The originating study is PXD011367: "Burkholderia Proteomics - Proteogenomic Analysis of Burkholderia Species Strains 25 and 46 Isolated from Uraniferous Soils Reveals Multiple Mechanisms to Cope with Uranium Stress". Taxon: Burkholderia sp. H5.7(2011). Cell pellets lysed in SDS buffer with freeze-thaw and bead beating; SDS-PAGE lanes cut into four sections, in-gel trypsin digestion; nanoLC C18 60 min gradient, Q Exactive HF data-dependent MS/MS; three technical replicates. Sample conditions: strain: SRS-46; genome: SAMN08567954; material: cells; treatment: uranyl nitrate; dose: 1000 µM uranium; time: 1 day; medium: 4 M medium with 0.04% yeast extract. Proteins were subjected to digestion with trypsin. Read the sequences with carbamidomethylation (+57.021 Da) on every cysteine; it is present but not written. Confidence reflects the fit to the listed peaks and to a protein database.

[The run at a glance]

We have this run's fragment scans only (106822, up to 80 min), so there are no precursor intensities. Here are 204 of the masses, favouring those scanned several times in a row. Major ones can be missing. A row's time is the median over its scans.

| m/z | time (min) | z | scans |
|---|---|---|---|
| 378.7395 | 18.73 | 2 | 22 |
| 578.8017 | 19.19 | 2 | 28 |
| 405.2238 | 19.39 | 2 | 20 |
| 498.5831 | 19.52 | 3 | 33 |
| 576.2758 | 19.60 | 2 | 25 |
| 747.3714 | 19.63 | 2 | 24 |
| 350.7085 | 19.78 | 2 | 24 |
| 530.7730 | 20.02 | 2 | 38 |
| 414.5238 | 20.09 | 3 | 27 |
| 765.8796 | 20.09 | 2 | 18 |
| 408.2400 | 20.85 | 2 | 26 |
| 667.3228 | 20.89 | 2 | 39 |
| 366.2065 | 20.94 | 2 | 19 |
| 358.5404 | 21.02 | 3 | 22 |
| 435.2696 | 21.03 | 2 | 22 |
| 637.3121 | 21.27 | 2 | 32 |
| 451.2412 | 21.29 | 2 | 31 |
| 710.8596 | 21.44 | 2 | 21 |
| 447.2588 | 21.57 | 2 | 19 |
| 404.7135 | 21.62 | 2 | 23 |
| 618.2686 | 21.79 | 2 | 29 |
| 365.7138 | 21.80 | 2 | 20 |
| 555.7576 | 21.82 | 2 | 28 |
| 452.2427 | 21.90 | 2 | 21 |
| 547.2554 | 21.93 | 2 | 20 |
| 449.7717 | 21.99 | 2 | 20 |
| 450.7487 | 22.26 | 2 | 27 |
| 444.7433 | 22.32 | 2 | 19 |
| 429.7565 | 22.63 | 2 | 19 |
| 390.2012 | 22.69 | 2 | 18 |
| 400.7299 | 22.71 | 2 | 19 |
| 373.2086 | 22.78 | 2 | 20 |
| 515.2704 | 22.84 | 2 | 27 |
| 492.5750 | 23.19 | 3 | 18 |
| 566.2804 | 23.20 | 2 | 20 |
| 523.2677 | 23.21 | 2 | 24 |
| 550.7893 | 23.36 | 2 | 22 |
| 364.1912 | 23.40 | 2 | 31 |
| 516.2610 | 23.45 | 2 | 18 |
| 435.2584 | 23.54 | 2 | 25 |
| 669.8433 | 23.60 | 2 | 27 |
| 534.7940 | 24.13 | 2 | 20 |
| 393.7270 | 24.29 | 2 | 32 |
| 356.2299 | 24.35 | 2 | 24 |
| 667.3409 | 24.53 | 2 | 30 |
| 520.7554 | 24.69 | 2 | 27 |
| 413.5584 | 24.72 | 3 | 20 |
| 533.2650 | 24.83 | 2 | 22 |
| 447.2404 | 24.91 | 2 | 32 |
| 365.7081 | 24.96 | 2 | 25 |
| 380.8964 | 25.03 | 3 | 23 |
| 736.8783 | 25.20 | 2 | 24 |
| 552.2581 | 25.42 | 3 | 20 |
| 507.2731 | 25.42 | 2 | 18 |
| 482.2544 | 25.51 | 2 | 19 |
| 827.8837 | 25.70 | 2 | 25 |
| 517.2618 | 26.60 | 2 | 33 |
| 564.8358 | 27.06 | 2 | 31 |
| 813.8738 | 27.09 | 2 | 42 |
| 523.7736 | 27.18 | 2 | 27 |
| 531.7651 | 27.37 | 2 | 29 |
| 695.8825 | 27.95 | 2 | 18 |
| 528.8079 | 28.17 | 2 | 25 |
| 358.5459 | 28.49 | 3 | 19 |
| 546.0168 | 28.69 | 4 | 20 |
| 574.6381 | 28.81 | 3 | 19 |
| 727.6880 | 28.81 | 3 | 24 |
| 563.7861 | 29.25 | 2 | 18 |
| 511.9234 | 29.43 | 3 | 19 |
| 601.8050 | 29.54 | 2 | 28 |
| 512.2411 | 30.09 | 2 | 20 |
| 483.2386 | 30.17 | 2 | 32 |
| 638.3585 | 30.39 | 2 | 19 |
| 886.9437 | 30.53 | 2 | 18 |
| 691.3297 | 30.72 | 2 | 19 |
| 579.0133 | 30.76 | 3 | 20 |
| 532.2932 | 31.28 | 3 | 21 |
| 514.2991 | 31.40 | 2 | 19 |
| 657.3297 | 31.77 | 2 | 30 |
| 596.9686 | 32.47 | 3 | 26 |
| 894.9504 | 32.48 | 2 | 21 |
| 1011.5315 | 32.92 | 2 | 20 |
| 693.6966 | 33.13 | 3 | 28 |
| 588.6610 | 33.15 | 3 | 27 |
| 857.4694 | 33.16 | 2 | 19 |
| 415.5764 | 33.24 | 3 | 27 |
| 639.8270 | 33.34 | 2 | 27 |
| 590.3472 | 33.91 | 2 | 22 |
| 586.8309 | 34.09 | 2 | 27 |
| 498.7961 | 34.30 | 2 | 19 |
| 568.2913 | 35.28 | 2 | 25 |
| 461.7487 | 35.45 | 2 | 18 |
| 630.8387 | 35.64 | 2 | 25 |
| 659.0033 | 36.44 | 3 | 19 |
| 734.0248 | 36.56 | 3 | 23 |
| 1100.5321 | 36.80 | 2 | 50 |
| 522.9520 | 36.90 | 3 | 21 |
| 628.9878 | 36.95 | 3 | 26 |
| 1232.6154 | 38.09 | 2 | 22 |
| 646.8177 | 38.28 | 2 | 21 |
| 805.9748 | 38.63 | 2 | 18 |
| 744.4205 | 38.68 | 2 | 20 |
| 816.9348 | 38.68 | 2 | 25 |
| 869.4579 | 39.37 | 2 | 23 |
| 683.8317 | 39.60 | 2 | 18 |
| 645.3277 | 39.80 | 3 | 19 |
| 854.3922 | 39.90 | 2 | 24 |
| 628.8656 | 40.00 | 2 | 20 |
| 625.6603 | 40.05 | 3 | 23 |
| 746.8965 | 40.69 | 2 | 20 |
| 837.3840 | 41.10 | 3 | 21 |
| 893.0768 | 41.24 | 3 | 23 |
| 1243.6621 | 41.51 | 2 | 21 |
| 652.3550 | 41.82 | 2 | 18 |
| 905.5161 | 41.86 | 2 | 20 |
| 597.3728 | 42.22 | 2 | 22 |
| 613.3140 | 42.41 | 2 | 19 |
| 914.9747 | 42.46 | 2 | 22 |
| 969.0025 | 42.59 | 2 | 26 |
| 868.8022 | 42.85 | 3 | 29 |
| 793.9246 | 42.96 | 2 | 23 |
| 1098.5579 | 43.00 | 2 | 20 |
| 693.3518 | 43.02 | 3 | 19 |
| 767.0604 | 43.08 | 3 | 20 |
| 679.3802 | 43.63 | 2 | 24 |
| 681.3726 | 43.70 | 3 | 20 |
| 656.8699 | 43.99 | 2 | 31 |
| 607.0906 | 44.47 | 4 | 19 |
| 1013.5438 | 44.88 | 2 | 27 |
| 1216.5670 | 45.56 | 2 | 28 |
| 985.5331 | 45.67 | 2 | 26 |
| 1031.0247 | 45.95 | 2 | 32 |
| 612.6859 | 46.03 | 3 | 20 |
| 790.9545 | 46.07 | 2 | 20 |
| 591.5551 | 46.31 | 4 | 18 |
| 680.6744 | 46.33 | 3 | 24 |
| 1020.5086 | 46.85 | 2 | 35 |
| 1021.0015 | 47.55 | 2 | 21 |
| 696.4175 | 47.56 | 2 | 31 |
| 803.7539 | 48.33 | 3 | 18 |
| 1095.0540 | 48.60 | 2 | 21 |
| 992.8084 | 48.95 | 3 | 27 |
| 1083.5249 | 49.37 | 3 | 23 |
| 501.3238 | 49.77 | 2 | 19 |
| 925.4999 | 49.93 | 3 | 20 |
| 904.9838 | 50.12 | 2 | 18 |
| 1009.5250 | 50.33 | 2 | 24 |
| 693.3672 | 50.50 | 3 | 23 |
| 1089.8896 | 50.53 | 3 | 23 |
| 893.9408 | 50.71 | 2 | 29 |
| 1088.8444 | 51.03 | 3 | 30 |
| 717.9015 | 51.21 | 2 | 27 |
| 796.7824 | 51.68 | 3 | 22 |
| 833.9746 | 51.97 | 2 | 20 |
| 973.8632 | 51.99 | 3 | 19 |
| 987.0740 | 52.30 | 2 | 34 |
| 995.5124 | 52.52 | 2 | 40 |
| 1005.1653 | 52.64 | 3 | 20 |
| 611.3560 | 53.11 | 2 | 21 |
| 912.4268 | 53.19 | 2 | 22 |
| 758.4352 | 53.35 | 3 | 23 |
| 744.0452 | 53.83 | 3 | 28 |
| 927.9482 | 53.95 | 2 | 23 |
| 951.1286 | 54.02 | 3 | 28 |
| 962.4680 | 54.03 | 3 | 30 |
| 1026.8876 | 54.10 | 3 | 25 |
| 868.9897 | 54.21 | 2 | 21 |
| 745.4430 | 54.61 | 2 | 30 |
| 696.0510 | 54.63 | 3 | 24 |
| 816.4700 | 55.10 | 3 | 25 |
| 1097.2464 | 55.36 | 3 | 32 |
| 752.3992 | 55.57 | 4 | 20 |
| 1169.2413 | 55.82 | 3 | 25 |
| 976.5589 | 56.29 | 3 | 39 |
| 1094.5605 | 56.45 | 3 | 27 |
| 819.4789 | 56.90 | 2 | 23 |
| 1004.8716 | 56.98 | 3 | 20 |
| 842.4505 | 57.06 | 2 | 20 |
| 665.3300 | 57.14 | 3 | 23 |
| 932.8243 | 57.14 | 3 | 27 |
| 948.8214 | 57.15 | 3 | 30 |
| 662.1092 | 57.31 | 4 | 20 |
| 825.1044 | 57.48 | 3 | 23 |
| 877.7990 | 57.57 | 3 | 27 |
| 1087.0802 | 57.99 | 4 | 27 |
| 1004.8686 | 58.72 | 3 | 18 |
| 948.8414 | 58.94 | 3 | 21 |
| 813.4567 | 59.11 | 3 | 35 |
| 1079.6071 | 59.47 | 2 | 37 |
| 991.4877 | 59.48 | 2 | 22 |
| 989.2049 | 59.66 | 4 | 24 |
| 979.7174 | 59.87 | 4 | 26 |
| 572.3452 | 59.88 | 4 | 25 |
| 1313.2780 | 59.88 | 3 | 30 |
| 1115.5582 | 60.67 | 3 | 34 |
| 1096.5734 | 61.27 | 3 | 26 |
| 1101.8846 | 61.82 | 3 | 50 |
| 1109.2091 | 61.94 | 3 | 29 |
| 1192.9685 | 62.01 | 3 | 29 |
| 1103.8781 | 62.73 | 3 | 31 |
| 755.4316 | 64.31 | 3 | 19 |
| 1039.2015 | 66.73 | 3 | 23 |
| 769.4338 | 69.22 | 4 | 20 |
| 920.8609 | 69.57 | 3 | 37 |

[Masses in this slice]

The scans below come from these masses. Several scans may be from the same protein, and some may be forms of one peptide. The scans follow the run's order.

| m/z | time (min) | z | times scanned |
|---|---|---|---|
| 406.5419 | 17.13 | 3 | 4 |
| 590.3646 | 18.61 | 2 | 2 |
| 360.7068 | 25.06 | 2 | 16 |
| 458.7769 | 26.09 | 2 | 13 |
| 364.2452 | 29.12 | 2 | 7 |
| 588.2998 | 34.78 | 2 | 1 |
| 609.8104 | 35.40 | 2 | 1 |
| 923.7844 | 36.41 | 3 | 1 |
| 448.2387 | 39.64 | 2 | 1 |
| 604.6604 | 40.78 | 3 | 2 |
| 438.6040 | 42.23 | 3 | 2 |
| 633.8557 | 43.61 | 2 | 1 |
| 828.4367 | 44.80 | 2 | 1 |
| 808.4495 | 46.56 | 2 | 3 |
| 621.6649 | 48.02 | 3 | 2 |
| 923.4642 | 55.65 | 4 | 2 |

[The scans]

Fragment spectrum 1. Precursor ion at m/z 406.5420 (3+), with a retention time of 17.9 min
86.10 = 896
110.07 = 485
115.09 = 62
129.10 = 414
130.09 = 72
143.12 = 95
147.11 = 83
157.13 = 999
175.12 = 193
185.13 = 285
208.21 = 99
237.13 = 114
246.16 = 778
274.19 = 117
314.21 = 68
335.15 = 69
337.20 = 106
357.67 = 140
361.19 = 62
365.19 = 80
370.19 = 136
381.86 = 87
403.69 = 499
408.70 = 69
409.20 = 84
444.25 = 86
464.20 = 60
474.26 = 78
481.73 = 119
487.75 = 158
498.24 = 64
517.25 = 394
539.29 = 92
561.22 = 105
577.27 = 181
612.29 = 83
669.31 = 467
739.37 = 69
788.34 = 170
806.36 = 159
Ranked matches:
- ALAGVHGNHDAR (99%)
Peak labels:
mz,ion
86.10,immonium L/I
110.07,immonium H
157.13,a2
175.12,y1
185.13,b2
237.13,internal-VH
246.16,y2
335.15,y6(2+)
365.19,internal-AGVH
403.69,y7(2+)
481.73,y9(2+)
498.24,y4
517.25,y10(2+)
612.29,y5
669.31,y6
806.36,y7

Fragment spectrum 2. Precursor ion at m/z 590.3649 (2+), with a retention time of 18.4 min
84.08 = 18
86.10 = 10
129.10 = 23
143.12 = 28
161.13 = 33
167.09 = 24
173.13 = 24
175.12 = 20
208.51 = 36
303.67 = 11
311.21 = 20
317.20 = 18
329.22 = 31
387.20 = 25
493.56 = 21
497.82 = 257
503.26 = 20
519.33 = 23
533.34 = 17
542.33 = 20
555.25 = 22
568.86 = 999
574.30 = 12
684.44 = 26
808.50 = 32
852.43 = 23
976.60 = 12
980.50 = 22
Ranked matches: no confident match

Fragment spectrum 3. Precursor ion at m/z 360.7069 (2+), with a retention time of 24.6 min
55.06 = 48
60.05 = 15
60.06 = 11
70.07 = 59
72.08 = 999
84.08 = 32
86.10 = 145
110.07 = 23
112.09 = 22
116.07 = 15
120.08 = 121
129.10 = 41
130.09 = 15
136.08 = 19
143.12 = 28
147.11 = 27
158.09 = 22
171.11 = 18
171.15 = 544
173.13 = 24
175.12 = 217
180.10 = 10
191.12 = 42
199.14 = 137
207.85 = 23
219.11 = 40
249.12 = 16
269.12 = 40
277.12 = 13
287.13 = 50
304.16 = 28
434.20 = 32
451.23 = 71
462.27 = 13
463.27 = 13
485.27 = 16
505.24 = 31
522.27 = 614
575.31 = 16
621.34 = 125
Ranked matches: unidentified

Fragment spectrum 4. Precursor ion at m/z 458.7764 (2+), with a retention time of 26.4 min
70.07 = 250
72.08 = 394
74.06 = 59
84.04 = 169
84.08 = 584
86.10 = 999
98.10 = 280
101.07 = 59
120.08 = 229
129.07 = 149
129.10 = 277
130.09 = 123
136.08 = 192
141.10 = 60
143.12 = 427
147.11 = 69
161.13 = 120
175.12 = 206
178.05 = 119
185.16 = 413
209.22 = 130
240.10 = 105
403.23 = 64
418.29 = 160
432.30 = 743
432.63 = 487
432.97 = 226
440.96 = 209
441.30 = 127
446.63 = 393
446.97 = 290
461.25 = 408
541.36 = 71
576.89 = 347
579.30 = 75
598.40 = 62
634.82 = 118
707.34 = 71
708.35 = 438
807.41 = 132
Ranked matches: unidentified

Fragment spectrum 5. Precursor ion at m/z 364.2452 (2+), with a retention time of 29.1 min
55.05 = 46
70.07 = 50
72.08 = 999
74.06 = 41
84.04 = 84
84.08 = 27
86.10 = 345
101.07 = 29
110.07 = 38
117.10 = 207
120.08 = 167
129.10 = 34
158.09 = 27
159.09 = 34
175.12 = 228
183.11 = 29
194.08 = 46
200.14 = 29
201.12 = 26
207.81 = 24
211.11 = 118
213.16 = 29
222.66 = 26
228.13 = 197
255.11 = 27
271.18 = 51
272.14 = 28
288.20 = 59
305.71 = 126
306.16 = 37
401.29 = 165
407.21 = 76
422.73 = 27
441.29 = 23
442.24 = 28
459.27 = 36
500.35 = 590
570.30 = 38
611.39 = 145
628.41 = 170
Ranked matches:
- GAVVLLR (85%)
- VGGLLLR (5%)
The fragments do not clearly separate these candidates.
Peak labels under the best match:
mz,ion
72.08,immonium V
86.10,immonium L/I
101.07,a2
158.09,y1-17
175.12,y1
200.14,a3
213.16,internal-VL
228.13,b3
271.18,y2-17
288.20,y2
401.29,y3
500.35,y4

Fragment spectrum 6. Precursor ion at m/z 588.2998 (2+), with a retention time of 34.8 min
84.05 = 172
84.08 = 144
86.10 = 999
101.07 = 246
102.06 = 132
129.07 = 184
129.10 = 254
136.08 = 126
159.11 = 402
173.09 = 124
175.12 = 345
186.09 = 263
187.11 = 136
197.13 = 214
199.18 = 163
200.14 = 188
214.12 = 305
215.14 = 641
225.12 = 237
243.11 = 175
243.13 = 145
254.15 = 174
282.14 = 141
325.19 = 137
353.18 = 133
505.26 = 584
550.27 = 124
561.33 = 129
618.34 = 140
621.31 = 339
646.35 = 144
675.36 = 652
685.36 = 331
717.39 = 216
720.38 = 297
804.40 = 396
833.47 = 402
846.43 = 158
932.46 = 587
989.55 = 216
Ranked matches:
- DTLEATADAIR (75%)
Peak labels:
mz,ion
84.05,immonium E-18
86.10,immonium L/I
102.06,immonium E
175.12,y1
646.35,y6
717.39,y7
846.43,y8

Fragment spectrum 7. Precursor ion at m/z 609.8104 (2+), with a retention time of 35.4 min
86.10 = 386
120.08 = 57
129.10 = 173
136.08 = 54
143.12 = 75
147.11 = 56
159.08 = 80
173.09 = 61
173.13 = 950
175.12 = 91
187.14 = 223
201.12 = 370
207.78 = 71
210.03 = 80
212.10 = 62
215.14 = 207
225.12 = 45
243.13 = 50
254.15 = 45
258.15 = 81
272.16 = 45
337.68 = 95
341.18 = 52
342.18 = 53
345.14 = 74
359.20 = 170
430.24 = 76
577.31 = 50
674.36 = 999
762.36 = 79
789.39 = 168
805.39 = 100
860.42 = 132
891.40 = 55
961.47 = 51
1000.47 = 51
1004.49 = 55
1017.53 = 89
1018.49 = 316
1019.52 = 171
Ranked matches:
- SLGTADPFAPSR (99%)
Peak labels:
mz,ion
86.10,immonium L/I
120.08,immonium F
159.08,internal-GT
173.09,internal-TA
173.13,a2
175.12,y1
201.12,b2
254.15,internal-LGT-18
258.15,b3
272.16,internal-LGT
337.68,y6(2+)
341.18,b4-18
342.18,y3-17
345.14,internal-GTAD
359.20,y3
577.31,y5
674.36,y6
860.42,b9
961.47,y9
1018.49,y10

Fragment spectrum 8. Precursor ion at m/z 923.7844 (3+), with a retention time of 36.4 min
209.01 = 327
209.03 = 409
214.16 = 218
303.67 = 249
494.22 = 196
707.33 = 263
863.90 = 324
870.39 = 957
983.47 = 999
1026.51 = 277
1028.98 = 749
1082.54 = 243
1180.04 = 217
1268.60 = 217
Ranked matches: no confident match

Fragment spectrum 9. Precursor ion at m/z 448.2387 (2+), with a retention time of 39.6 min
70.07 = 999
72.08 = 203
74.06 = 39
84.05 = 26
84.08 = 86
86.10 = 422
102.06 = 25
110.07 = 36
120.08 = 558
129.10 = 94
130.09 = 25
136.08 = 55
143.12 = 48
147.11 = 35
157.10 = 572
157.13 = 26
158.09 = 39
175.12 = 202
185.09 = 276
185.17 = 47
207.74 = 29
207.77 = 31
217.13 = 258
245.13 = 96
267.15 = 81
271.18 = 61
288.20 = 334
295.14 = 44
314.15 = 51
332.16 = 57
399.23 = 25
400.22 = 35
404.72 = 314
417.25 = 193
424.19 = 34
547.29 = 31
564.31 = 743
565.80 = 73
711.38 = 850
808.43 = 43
Ranked matches:
- SPFFELR (99%)
Peak labels:
mz,ion
70.07,immonium P
84.05,immonium E-18
86.10,immonium L/I
102.06,immonium E
120.08,immonium F
157.10,a2
158.09,y1-17
175.12,y1
185.09,b2
217.13,internal-PF-28
245.13,internal-PF
267.15,internal-FF-28
271.18,y2-17
288.20,y2
295.14,internal-FF
314.15,b3-18
332.16,b3
399.23,y3-18
404.72,y6(2+)
417.25,y3
424.19,internal-FFE
547.29,y4-17
564.31,y4
711.38,y5
808.43,y6

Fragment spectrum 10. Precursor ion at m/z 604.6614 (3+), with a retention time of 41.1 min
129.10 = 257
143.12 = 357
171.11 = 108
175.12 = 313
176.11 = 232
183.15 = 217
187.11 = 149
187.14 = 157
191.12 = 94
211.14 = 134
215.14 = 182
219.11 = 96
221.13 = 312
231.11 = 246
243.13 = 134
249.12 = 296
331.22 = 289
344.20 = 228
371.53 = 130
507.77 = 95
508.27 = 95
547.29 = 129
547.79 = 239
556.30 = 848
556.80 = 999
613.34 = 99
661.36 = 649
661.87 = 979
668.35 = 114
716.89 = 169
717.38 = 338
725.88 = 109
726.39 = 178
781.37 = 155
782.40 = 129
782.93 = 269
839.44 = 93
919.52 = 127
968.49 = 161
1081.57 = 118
Ranked matches:
- FTIEPLPPEASAIDRR (90%)
Peak labels:
mz,ion
175.12,y1
183.15,internal-PL-28
187.14,internal-TI-28
211.14,internal-PL
215.14,internal-TI
221.13,a2
231.11,b2-18
243.13,internal-IE
249.12,b2
331.22,y2
344.20,b3-18
507.77,y9(2+)
508.27,y9(2+)+i
547.29,y10-18(2+)
547.79,y10-17(2+)
556.30,y10(2+)
556.80,y10(2+)+i
613.34,y5-17
661.36,y12(2+)
661.87,y12(2+)+i
716.89,y13-18(2+)
725.88,y13(2+)
726.39,y13(2+)+i

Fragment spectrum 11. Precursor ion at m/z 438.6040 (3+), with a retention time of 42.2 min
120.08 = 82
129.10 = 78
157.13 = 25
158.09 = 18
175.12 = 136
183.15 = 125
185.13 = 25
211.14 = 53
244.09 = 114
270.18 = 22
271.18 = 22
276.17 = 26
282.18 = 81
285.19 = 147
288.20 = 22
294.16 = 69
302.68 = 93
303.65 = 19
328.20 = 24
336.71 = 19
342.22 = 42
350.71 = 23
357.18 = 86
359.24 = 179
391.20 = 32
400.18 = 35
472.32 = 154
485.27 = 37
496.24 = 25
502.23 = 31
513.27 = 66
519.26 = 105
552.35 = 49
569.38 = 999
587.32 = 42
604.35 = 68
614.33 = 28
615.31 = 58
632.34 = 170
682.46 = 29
Ranked matches:
- FKDQILPIAIR (99%)
Peak labels:
mz,ion
120.08,immonium F
157.13,internal-IA-28
158.09,y1-17
175.12,y1
183.15,internal-LP-28
185.13,internal-IA
211.14,internal-LP
244.09,internal-DQ
271.18,y2-17
276.17,b2
282.18,internal-PIA
285.19,y5(2+)
288.20,y2
342.22,y3-17
357.18,internal-DQI
359.24,y3
391.20,b3
472.32,y4
485.27,internal-KDQI
502.23,b4-17
519.26,b4
552.35,y5-17
569.38,y5
604.35,a5
614.33,b5-18
615.31,b5-17
632.34,b5
682.46,y6

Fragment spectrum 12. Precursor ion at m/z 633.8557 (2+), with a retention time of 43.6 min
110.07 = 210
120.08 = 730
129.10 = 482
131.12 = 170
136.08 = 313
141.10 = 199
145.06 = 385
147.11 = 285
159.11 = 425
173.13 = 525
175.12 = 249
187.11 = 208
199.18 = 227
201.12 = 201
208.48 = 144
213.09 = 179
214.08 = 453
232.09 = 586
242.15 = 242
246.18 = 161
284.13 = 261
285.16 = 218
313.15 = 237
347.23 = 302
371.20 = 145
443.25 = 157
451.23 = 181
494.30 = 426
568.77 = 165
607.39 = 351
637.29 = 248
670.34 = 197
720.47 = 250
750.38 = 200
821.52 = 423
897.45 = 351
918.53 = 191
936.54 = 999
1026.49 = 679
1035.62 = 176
Ranked matches:
- SGSVDTLLFTVK (99%)
Peak labels:
mz,ion
120.08,immonium F
129.10,y1-18
145.06,b2
147.11,y1
159.11,internal-SV-28
173.13,internal-TV-28
187.11,internal-SV
201.12,internal-TV
214.08,b3-18
232.09,b3
246.18,y2
313.15,b4-18
347.23,y3
443.25,internal-DTLL
494.30,y4
607.39,y5
720.47,y6
821.52,y7
918.53,y8-18
936.54,y8
1035.62,y9

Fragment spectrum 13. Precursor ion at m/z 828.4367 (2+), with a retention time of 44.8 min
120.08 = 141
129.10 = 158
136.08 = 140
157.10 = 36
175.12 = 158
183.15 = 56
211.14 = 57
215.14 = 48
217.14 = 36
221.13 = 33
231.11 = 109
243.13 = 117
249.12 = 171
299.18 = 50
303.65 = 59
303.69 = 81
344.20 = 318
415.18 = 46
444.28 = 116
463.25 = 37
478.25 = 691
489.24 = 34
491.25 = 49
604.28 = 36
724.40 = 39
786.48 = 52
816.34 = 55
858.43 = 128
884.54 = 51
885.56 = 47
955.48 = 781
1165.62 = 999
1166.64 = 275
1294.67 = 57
Against scan 10, this peptide measures about 156.10 Da lighter. Shared peaks include scan 10's b2 and y1. Shifted by that mass, divided by the ion's charge: that scan's y10(2+) to 478.25 (y9(2+) here).
Ranked matches:
- FTIEPLPPEASAIDR (90%)
Peak labels:
mz,ion
120.08,immonium F
175.12,y1
183.15,internal-PL-28
211.14,internal-PL
215.14,internal-TI
221.13,a2
231.11,b2-18
243.13,internal-IE
249.12,b2
344.20,b3-18
463.25,a4
478.25,y9(2+)
491.25,b4
858.43,y8
955.48,y9
1165.62,y11
1294.67,y12

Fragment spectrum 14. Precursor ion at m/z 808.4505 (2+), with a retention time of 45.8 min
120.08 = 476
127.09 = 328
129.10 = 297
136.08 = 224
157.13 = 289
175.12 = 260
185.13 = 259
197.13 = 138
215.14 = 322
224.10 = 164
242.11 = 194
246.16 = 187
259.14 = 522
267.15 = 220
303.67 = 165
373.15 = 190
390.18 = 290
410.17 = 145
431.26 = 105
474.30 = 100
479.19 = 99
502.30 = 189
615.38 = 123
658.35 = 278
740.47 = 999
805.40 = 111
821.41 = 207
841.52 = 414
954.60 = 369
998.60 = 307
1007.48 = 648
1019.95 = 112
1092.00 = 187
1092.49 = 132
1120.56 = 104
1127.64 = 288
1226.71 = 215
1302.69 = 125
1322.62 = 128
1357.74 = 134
Ranked matches:
- ALESNM[+15.9949]LTPIELIR (90%)
Peak labels:
mz,ion
157.13,a2
175.12,y1
185.13,b2
740.47,y6
841.52,y7
954.60,y8

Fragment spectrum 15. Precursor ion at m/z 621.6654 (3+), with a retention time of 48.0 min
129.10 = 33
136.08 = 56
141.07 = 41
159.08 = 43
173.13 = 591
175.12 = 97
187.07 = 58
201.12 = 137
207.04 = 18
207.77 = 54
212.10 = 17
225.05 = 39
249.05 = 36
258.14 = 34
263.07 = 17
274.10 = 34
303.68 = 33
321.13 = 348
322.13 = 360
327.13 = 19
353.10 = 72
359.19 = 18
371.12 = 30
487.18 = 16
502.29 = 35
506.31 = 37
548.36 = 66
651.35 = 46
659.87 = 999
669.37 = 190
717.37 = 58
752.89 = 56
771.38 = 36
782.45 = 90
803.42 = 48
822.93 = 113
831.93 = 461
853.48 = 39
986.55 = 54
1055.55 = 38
Relative to scan 7, the neutral mass is about 644.37 Da heavier. Shared peaks include scan 7's b2, b3 and y1. Moved by the same mass, divided by the ion's charge: scan 7's y6(2+) to 659.87 (y11(2+) here).
Ranked matches:
- SLGTADPFAPSRDLFLR (99%)
Peak labels:
mz,ion
141.07,internal-GT-18
159.08,internal-GT
173.13,a2
175.12,y1
201.12,b2
258.14,b3
359.19,b4
502.29,y8(2+)
548.36,y4
651.35,y11-17(2+)
659.87,y11(2+)
717.37,y12(2+)
752.89,y13(2+)
803.42,y14(2+)
822.93,y15-18(2+)
831.93,y15(2+)
986.55,y8-17
Likely interfering peptide: ADSDAIFAYLR (2+), giving b2 187.07, b3 274.10, y5 669.37, y6 782.45, y9 1055.55

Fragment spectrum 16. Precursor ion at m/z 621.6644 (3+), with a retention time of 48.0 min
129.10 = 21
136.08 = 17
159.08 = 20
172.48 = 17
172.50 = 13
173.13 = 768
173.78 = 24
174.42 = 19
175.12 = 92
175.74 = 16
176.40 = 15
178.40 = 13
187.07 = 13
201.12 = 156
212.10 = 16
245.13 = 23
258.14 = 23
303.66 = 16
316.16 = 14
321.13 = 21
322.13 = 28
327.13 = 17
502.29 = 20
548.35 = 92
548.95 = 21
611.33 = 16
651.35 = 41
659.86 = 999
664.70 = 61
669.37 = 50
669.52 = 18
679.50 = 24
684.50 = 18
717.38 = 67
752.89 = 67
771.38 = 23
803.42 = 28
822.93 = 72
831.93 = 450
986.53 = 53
The same precursor as scan 15 and at about the same time. The peaks in common include that scan's y1, y4, y8(2+), y11(2+), y12(2+), y13(2+), y14(2+) and y15(2+).
Ranked matches:
- SLGTADPFAPSRDLFLR (99%)
Peak labels:
mz,ion
159.08,internal-GT
173.13,a2
175.12,y1
187.07,internal-AD
201.12,b2
245.13,internal-PF
258.14,b3
316.16,internal-PFA
502.29,y8(2+)
548.35,y4
611.33,y10(2+)
651.35,y11-17(2+)
659.86,y11(2+)
717.38,y12(2+)
752.89,y13(2+)
803.42,y14(2+)
822.93,y15-18(2+)
831.93,y15(2+)
986.53,y8-17

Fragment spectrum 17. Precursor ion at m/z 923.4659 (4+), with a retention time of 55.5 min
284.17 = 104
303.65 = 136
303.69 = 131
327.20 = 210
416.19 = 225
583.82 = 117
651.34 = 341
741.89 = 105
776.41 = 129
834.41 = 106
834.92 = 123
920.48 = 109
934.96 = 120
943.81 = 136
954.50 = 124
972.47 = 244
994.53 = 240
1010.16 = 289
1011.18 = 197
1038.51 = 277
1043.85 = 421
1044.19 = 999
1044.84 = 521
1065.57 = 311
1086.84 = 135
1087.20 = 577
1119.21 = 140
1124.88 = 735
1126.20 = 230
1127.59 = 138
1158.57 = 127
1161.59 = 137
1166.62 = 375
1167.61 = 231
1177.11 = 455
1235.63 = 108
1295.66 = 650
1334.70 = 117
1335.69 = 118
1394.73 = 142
Ranked matches: no reliable match

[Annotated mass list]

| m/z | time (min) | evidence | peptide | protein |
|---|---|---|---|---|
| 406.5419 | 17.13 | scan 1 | ALAGVHGNHDAR | minC |
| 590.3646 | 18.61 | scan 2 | unknown | - |
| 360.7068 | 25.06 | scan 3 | unknown | - |
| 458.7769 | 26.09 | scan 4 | unknown | - |
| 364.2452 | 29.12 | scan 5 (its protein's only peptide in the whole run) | GAVVLLR | 1-phosphatidylinositol phosphodiesterase (A0AA88YY15) (rests on one peptide) |
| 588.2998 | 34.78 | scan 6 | DTLEATADAIR (uncertain) | 3-oxoacyl-ACP reductase (A0ABD6Q5X5), if the peptide is right |
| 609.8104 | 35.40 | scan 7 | SLGTADPFAPSR | Uncharacterized protein (A0A2S8IQM2) |
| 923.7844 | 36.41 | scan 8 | unknown | - |
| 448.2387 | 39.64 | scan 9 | SPFFELR | minC |
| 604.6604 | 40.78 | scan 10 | FTIEPLPPEASAIDRR | Uncharacterized protein (A0A2S8IQM2) |
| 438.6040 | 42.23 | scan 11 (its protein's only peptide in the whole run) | FKDQILPIAIR | Acetyl-CoA acetyltransferase (A0A1B4LJI5) (rests on one peptide) |
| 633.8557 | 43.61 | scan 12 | SGSVDTLLFTVK | minC |
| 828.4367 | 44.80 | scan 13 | FTIEPLPPEASAIDR | Uncharacterized protein (A0A2S8IQM2) |
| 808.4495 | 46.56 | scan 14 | ALESNM[+15.9949]LTPIELIR | 3-oxoacyl-ACP reductase (A0ABD6Q5X5) |
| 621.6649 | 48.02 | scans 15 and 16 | SLGTADPFAPSRDLFLR | Uncharacterized protein (A0A2S8IQM2) |
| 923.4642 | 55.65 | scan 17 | unknown | - |

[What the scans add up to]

- Scans 1, 9 and 12: 3 peptides of Probable septum site-determining protein MinC (minC, A0AA89CHB4, Burkholderia cepacia). These scans cover residues 6-24 and 199-210 of its 260 residues.
- Scans 7, 10, 13, 15 and 16: 4 peptides of Uncharacterized protein (C5615_17880, A0A2S8IQM2, Burkholderia cepacia). These scans cover residues 24-40 and 77-92 of its 350 residues.